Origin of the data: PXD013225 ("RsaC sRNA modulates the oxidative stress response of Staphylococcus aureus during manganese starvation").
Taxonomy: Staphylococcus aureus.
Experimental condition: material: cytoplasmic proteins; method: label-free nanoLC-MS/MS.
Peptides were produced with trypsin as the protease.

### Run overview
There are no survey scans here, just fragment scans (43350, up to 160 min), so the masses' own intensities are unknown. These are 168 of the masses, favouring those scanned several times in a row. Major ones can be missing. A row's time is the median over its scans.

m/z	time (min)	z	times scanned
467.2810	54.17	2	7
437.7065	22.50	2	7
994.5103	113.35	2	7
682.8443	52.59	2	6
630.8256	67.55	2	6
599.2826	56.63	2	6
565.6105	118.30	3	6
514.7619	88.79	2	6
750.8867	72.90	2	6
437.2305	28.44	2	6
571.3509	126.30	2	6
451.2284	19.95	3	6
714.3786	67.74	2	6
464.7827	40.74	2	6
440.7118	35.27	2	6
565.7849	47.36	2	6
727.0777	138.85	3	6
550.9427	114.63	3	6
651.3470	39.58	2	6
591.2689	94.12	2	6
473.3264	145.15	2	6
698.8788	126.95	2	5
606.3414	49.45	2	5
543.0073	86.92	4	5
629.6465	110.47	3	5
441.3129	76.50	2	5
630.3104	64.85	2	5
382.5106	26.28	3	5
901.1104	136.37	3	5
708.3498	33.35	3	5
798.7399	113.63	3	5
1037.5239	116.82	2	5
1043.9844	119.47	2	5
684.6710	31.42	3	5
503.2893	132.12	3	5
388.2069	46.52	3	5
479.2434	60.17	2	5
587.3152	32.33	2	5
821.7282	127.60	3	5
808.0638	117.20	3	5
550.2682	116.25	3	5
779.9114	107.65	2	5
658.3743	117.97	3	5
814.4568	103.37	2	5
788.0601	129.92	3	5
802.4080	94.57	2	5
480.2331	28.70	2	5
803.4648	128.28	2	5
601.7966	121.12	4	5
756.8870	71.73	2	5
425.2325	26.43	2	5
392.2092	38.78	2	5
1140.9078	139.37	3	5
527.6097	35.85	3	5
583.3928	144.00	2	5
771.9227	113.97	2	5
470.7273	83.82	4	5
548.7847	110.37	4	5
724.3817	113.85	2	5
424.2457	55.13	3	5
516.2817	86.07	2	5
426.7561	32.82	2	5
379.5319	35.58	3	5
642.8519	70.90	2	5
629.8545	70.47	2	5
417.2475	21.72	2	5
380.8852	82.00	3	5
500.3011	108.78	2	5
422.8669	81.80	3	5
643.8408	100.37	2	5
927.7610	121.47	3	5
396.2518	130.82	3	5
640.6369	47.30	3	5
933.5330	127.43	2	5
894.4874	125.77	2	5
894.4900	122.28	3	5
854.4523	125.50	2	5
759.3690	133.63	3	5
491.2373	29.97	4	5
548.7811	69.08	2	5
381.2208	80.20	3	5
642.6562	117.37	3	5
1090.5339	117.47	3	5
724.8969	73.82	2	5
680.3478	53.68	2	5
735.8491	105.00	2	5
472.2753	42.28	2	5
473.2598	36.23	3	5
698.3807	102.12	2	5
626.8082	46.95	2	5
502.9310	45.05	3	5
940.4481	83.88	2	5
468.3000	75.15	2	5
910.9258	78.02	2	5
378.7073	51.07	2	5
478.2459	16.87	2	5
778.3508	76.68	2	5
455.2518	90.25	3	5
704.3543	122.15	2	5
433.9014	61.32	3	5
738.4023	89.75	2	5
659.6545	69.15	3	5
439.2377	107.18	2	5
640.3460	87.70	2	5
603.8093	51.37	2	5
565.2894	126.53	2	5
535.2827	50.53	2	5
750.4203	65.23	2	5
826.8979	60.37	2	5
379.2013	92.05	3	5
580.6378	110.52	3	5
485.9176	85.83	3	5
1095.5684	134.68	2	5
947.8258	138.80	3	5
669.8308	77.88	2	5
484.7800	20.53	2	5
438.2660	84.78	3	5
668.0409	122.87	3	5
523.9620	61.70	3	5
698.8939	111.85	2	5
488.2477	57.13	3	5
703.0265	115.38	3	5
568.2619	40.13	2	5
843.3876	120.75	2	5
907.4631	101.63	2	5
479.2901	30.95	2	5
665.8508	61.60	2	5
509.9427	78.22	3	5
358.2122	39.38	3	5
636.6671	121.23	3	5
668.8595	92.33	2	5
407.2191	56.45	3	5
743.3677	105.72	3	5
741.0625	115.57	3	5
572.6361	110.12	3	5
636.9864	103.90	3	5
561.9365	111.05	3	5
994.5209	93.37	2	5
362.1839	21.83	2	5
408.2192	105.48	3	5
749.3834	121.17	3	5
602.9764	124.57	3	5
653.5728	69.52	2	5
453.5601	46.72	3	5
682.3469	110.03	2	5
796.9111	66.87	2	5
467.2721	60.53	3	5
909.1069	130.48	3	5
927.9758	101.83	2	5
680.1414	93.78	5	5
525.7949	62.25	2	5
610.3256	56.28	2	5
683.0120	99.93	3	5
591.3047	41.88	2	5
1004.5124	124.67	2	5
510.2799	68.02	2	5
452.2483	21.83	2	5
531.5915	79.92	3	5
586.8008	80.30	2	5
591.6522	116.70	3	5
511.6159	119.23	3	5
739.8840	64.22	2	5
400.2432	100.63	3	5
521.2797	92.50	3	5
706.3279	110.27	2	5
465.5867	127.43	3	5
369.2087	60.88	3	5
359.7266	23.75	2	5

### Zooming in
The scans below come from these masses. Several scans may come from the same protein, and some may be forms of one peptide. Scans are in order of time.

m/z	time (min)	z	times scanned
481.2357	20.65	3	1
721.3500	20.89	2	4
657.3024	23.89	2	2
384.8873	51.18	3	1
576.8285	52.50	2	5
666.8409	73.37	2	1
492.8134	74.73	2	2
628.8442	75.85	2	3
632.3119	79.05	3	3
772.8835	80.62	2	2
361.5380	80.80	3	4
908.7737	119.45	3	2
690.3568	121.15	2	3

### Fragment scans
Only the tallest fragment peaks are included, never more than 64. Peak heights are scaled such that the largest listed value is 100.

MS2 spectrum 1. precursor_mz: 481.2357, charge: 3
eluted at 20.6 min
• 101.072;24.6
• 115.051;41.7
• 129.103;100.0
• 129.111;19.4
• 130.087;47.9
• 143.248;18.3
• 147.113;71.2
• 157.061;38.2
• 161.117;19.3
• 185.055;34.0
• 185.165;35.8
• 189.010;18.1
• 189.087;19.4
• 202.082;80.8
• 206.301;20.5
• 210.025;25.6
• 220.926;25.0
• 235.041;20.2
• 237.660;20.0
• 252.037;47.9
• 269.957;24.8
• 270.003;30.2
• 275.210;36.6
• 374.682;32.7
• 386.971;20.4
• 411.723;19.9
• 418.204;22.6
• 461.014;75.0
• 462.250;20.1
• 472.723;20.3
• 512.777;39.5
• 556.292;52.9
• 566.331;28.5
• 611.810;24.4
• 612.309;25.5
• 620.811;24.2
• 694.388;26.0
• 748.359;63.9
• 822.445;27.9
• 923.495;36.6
Proposed peptide: SNESTTQQQYKK (0.99)
Matched peaks:
129.10 y1-H2O
202.08 b2
147.11 y1
556.29 y9++
130.09 y1-NH3
512.78 y8++
275.21 y2
923.50 y7
185.06 b2-NH3
566.33 y4
822.45 y6
694.39 y5
612.31 y10-H2O++ iso1
101.07 imm Q
611.81 y10-H2O++
620.81 y10++
462.25 y7++
411.72 y6++
189.09 int(ST)

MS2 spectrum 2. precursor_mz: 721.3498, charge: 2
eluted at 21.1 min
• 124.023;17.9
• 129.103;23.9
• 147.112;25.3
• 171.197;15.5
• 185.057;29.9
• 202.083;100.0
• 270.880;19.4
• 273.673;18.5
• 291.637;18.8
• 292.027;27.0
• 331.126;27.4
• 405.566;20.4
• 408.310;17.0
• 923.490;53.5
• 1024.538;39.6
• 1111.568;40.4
Same neutral mass as scan 1, at another charge and at about the same time. The peaks in common include scan 1's b2, y1 and y7.
Proposed peptide: SNESTTQQQYKK (0.90)
Matched peaks:
202.08 b2
923.49 y7
1111.57 y9
1024.54 y8
185.06 b2-NH3
331.13 b3
147.11 y1
129.10 y1-H2O

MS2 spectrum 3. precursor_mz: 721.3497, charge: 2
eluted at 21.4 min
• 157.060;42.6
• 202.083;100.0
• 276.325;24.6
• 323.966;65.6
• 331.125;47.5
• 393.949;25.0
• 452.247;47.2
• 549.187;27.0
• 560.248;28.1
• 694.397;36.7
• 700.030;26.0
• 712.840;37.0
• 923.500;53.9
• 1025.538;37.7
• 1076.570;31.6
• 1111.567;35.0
The same precursor as scan 2 and at about the same time. The peaks in common include that scan's b2, b3, y7 and y9.
Proposed peptide: SNESTTQQQYKK (0.90)
Matched peaks:
202.08 b2
923.50 y7
331.13 b3
712.84 precursor-NH3++
694.40 y5
1111.57 y9

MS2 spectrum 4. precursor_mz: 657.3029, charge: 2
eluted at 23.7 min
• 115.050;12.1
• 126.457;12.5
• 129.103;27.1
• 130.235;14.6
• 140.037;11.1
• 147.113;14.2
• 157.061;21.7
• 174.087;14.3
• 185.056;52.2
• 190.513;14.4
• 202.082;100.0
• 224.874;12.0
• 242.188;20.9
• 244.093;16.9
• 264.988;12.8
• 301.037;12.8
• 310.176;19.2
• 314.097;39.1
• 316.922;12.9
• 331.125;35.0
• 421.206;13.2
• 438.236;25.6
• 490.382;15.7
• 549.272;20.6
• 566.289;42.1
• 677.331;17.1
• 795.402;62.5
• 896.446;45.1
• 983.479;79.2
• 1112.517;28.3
Relative to scan 3, the neutral mass is about 128.09 Da lighter. The peaks in common include scan 3's b2 and b3. Shifted by that mass: that scan's y7 to 795.40 (y6 here), y9 to 983.48 (y8 here).
Proposed peptide: SNESTTQQQYK (0.99)
Matched peaks:
202.08 b2
983.48 y8
795.40 y6
185.06 b2-NH3
896.45 y7
566.29 y4
314.10 b3-NH3
331.13 b3
1112.52 y9
129.10 y1-H2O
438.24 y3
549.27 y4-NH3
310.18 y2
677.33 y5-NH3
244.09 int(NE)
174.09 a2
147.11 y1
421.21 y3-NH3

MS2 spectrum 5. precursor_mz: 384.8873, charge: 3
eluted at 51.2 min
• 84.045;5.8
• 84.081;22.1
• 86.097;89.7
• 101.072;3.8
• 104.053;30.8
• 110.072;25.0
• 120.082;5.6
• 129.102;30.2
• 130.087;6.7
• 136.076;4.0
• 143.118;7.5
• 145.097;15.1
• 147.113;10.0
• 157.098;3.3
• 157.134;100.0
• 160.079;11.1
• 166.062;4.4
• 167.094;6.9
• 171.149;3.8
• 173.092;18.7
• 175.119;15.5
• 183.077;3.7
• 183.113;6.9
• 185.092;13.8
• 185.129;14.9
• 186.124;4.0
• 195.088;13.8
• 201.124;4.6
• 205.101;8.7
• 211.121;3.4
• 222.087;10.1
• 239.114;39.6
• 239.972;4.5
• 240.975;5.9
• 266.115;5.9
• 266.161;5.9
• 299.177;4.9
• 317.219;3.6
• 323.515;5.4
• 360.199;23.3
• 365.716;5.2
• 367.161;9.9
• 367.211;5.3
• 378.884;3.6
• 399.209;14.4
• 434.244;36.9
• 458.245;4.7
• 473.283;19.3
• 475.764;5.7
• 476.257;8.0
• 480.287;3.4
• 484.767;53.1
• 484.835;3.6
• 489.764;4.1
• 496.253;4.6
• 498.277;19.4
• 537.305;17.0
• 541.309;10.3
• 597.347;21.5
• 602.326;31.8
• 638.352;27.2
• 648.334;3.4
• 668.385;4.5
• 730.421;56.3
Proposed peptide: AITHKEIGQR (0.99)
Matched peaks:
157.13 a2
86.10 imm L/I
730.42 y6
484.77 y8++
239.11 int(TH)
434.24 y7++
602.33 y5
110.07 imm H
360.20 y3
84.08 imm K-NH3
473.28 y4
175.12 y1
185.13 b2
541.31 y9++
476.26 y8-NH3++
266.16 int(HK)
84.05 imm E-H2O
475.76 y8-H2O++
323.52 y8+++
367.21 int(THK)
365.72 y6++
496.25 int(THKE)
101.07 imm Q
378.88 precursor-H2O+++
211.12 int(TH-CO)

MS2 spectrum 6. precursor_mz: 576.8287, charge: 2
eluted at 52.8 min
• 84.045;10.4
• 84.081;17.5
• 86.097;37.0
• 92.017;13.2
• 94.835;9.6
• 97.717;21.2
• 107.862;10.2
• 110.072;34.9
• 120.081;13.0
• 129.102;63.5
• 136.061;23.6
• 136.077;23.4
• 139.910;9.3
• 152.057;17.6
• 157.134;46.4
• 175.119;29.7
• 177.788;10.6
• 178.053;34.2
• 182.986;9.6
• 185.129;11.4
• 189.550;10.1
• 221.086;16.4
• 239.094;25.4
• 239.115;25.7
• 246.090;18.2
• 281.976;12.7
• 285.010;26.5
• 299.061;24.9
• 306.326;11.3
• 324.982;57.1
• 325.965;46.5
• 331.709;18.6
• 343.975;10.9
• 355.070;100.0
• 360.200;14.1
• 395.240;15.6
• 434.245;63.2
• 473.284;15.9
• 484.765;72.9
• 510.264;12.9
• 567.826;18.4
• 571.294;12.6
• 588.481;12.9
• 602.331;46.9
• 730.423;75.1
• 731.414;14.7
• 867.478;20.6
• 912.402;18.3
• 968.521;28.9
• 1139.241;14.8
Same neutral mass as scan 5, in a different charge state, but 2 min later. Recurring here: that scan's b2, y1, y3, y4, y5, y6, y7++ and y8++.
Proposed peptide: AITHKEIGQR (0.99)
Matched peaks:
730.42 y6
484.77 y8++
434.25 y7++
602.33 y5
157.13 a2
86.10 imm L/I
110.07 imm H
175.12 y1
968.52 y8
867.48 y7
567.83 precursor-H2O++
84.08 imm K-NH3
473.28 y4
360.20 y3
185.13 b2
84.05 imm E-H2O

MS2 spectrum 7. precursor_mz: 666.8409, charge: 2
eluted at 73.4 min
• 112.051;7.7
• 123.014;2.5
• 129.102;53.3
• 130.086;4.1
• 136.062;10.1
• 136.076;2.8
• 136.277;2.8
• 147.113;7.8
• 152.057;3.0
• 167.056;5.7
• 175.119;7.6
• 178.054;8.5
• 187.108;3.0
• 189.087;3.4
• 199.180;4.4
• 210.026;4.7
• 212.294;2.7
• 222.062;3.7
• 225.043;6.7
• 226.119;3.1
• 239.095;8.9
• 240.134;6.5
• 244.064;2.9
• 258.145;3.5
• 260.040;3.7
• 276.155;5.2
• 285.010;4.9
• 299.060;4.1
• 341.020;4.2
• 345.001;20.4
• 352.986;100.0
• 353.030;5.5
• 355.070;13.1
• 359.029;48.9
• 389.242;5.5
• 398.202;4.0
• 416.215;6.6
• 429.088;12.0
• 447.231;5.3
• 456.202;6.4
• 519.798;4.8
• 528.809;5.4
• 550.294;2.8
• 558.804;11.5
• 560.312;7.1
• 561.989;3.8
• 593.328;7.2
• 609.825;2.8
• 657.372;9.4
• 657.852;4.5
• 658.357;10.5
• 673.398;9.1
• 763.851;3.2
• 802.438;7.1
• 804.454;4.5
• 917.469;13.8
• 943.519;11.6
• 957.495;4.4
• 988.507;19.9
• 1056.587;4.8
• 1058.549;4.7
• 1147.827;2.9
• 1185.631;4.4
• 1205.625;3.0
Proposed peptide: SEKADELINSAR (0.99)
Matched peaks:
988.51 y9
917.47 y8
558.80 y10++
673.40 y6
175.12 y1
560.31 y5
802.44 y7
416.22 b4
447.23 y4
398.20 b4-H2O
189.09 a2
550.29 y10-NH3++

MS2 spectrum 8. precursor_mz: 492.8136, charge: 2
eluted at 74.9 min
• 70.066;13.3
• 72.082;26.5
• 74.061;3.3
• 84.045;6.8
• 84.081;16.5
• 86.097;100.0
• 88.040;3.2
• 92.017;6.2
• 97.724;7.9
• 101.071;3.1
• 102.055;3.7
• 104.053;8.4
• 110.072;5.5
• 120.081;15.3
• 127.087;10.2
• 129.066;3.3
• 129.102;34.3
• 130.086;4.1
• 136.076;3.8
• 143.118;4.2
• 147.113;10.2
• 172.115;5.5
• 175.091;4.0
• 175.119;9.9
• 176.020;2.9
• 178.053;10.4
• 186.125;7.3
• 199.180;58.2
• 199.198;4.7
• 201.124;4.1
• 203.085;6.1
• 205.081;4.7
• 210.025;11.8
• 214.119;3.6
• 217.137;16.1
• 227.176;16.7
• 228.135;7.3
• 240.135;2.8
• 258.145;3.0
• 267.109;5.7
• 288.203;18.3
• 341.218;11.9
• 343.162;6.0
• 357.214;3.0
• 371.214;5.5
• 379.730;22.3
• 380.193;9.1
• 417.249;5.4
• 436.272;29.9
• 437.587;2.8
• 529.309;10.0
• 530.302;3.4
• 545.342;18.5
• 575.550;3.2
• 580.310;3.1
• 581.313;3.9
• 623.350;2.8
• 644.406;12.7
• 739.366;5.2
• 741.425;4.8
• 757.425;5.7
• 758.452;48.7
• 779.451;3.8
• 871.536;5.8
Proposed peptide: IINVKEIR (0.99)
Matched peaks:
86.10 imm L/I
199.18 a2
758.45 y6
436.27 y7++
72.08 imm V
379.73 y6++
545.34 y4
288.20 y2
227.18 b2
84.08 imm K-NH3
644.41 y5
341.22 b3
175.12 y1
228.14 int(IN)
186.13 int(NV-CO)
84.05 imm E-H2O
871.54 y7
371.21 y6-NH3++
417.25 y3
741.43 y6-NH3
102.06 imm E
214.12 int(NV)
357.21 int(VKE)
258.15 int(KE)
240.14 int(KE-H2O)

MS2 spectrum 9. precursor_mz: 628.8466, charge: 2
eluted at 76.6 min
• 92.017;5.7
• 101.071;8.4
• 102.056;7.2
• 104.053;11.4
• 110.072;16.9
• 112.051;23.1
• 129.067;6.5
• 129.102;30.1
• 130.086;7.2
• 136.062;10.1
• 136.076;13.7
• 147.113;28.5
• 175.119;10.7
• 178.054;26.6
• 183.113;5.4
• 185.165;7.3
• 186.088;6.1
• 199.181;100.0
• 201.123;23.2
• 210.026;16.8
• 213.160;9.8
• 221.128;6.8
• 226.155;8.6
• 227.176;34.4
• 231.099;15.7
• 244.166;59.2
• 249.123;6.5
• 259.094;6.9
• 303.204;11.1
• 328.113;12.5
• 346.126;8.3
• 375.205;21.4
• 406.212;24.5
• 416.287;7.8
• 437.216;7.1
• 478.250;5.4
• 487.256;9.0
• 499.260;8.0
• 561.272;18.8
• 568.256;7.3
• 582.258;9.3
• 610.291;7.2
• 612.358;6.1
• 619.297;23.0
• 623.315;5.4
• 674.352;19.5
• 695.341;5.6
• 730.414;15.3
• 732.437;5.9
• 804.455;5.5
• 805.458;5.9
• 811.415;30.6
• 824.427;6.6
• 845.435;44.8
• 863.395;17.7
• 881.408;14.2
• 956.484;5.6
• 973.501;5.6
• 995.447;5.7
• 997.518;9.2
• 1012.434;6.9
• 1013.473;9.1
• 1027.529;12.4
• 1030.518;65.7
Proposed peptide: LIGQDGEQIGVK (0.99)
Matched peaks:
199.18 a2
1030.52 y10
845.44 y8
227.18 b2
129.10 y1-H2O
147.11 y1
730.41 y7
303.20 y3
487.26 y9++
101.07 imm Q
416.29 y4
102.06 imm E
130.09 y1-NH3
956.48 y9-NH3
973.50 y9
695.34 b7-H2O
478.25 y9-H2O++
Likely co-fragmented peptide: EESVHLADMPK/2 at m/z 628.30, with y2 244.17, b2 259.09, b3 346.13, y3 375.21, y5 561.27, y6 674.35, y7 811.42, b8 881.41, y9 997.52

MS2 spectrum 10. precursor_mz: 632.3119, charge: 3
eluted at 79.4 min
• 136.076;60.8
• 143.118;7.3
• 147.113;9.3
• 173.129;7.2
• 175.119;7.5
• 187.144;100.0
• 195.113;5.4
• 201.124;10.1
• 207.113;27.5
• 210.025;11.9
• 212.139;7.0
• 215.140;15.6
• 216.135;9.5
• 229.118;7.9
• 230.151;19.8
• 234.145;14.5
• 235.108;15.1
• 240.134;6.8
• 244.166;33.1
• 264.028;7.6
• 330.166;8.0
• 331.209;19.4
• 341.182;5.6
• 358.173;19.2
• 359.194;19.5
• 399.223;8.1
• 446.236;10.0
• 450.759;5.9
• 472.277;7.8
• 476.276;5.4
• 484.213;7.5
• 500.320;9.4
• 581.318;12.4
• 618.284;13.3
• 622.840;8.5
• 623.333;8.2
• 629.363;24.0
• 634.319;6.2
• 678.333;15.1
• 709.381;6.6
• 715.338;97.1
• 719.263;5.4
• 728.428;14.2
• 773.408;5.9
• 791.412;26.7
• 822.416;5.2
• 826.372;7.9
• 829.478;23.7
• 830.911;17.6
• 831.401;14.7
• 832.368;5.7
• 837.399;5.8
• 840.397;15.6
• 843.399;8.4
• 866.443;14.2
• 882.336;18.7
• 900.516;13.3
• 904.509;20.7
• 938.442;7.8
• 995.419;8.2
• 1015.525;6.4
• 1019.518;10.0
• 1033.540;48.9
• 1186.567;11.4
Proposed peptide: YADEC(cam)KDIATVEQKPK (0.99)
Matched peaks:
136.08 imm Y
244.17 y2
207.11 a2
629.36 y5
829.48 y7
882.34 b7
830.91 y14++
235.11 b2
728.43 y6
866.44 y15++
900.52 y8
500.32 y4
147.11 y1
995.42 b8
826.37 b14++
450.76 y8++
773.41 y13++
822.42 y14-NH3++
Likely co-fragmented peptide: TIDYSKTEIQPGDDVGR/3 at m/z 631.98, with y1 175.12, b2 215.14, b3 330.17, y3 331.21, y4 446.24, y6 618.28, y7 715.34, y8 843.40, b8 938.44, y11 1186.57

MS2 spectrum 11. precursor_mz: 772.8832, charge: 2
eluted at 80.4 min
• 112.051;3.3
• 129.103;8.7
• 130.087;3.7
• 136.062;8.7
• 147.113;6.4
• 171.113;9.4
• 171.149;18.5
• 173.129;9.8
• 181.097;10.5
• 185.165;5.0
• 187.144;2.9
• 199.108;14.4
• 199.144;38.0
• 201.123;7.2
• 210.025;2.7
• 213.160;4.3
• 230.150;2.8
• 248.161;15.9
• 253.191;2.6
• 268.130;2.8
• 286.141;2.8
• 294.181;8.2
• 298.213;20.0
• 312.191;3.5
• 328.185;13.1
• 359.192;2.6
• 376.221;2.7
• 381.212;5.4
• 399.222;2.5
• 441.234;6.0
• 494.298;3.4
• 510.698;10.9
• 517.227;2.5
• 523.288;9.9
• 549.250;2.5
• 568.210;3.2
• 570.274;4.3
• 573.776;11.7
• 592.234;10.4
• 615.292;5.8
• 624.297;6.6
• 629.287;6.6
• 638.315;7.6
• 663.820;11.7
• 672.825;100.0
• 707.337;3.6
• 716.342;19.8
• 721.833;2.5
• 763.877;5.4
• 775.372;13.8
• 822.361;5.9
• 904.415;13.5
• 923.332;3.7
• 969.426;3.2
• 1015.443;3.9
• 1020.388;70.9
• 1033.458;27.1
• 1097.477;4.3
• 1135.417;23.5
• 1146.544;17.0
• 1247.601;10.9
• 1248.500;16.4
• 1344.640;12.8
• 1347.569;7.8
Proposed peptide: LSPTIEEHDFQTK (0.99)
Matched peaks:
672.83 y11++
1033.46 y8
716.34 y12++
1146.54 y9
248.16 y2
199.11 int(PT)
775.37 y6
904.42 y7
1344.64 y11
573.78 y9++
663.82 y11-H2O++
1247.60 y10
181.10 int(PT-H2O)
523.29 y4
173.13 a2
171.11 int(PT-CO)
129.10 y1-H2O
294.18 int(PTI-H2O)
638.32 y5
201.12 b2
624.30 y10++
147.11 y1
441.23 int(PTIE)
615.29 y10-H2O++
381.21 b4-H2O
763.88 precursor-H2O++
570.27 int(PTIEE)
1015.44 y8-H2O
130.09 y1-NH3
707.34 y12-H2O++
312.19 int(PTI)
494.30 b5-H2O
268.13 int(SPT-H2O)
230.15 y2-H2O
286.14 int(SPT)
376.22 y3
359.19 y3-NH3
399.22 b4
Likely co-fragmented peptide: VVVLDPSEDC(cam)PC(cam)R/2 at m/z 773.36, with b2 199.14, b3 298.21, y4 592.23, y7 923.33, y8 1020.39, y9 1135.42, y10 1248.50, y11 1347.57

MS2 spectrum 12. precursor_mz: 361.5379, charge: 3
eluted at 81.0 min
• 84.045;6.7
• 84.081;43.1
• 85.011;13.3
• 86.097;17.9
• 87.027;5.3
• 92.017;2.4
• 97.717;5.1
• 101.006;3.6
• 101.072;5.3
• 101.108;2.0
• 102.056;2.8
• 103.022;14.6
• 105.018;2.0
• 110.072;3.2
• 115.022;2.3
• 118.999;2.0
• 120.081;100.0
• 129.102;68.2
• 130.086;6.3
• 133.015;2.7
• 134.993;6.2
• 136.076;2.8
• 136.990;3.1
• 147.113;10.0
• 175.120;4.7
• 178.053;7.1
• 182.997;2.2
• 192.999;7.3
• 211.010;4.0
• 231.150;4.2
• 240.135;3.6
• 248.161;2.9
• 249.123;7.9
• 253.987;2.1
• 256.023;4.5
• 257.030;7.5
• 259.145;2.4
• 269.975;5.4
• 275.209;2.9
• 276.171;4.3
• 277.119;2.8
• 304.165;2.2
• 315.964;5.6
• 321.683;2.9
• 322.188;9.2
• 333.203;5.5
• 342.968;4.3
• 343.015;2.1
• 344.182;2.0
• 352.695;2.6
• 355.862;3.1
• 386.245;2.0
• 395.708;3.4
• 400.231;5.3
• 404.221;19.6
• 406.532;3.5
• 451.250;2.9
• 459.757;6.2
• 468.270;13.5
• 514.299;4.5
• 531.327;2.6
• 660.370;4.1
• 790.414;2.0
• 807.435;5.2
Proposed peptide: FKFEQQKK (0.99)
Matched peaks:
120.08 imm F
129.10 y1-H2O
84.08 imm K-NH3
404.22 y6++
468.27 y7++
147.11 y1
84.05 imm E-H2O
130.09 y1-NH3
459.76 y7-NH3++
101.07 imm Q
807.44 y6
514.30 y4-NH3
276.17 b2
660.37 y5
395.71 y6-NH3++
355.86 precursor-NH3+++
275.21 y2
321.68 y5-H2O++
102.06 imm E
531.33 y4
259.15 b2-NH3
386.25 y3-NH3
101.11 imm K
790.41 y6-NH3

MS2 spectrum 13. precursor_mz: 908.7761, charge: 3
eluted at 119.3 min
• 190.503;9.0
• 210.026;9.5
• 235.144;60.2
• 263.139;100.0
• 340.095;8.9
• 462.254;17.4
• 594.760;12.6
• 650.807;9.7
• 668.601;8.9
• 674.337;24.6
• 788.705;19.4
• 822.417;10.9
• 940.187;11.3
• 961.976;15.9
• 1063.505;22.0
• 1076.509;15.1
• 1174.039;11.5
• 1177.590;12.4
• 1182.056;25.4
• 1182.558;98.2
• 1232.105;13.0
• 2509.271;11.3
Proposed peptide: no confident match

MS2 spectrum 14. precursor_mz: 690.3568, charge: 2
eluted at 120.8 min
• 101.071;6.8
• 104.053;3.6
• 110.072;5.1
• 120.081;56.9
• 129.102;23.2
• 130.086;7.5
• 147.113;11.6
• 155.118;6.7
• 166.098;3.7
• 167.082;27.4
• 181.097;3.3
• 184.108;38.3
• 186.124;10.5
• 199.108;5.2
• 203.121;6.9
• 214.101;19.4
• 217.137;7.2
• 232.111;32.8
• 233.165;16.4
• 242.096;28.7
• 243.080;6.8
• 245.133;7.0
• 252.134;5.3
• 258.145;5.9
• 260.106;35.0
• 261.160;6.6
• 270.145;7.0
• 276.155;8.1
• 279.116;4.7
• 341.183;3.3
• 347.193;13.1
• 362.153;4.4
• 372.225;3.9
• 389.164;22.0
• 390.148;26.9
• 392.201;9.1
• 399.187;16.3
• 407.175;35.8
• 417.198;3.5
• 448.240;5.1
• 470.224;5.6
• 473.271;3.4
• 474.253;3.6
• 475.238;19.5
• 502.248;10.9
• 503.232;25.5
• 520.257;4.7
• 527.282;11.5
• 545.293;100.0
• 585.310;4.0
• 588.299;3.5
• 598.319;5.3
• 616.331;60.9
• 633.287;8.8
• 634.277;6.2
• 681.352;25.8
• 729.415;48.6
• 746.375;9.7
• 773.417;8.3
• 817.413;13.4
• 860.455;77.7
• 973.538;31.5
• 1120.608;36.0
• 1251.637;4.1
Proposed peptide: QMFIMLAPTAEK (0.99)
Matched peaks:
545.29 y5
860.46 y8
616.33 y6
120.08 imm F
729.42 y7
1120.61 y10
407.18 b3
260.11 b2
232.11 a2
973.54 y9
242.10 b2-H2O
390.15 b3-NH3
681.35 precursor-H2O++
503.23 b4-NH3
129.10 y1-H2O
389.16 b3-H2O
233.17 int(FI-CO)
399.19 int(PTAE)
817.41 b7-H2O
347.19 y3
147.11 y1
527.28 y5-H2O
502.25 b4-H2O
746.38 b6-H2O
392.20 int(MFI)
633.29 b5-H2O
276.16 y2
130.09 y1-NH3
217.14 int(IM-CO)
245.13 int(IM)
270.15 int(APT)
101.07 a1
243.08 b2-NH3
261.16 int(FI)
634.28 b5-NH3
258.15 y2-H2O
252.13 int(APT-H2O)
598.32 y6-H2O
199.11 int(PT)
448.24 y4
520.26 b4
279.12 int(MF)
1251.64 y11
104.05 imm M
181.10 int(PT-H2O)
341.18 int(APTA)
Likely co-fragmented peptide: VMGKFGDSVTTDHISPAGAIGKDTPAGK/4 at m/z 690.10, with y4 372.23, y5 473.27, y6 588.30, y8 773.42

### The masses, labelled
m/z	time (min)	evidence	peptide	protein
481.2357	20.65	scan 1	SNESTTQQQYKK	CDP-glycerol glycerophosphotransferase (A0A0D3QBK8)
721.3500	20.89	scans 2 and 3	SNESTTQQQYKK	CDP-glycerol glycerophosphotransferase (A0A0D3QBK8)
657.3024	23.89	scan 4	SNESTTQQQYK	CDP-glycerol glycerophosphotransferase (A0A0D3QBK8)
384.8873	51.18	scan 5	AITHKEIGQR	infC
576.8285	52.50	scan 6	AITHKEIGQR	infC
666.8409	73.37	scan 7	SEKADELINSAR	CDP-glycerol glycerophosphotransferase (A0A0D3QBK8)
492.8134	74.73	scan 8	IINVKEIR	infC
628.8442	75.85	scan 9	LIGQDGEQIGVK	infC
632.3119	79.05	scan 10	YADEC(cam)KDIATVEQKPK	infC
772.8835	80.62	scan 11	LSPTIEEHDFQTK	infC
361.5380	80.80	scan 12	FKFEQQKK	infC
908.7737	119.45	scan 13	unknown	-
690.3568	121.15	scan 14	QMFIMLAPTAEK	infC

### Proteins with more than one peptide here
- Scans 1, 2, 3, 4 and 7: 3 peptides of CDP-glycerol glycerophosphotransferase (ACR79_08180, A0A0D3QBK8). These scans cover residues 277-288 and 385-396 of its 557 residues.
- Scans 5, 6, 8, 9, 10, 11, 12 and 14: 7 peptides of Translation initiation factor IF-3 (infC, P65139). These scans cover residues 22-33, 69-76, 86-106, 130-139, 144-159 and 164-175 of its 175 residues.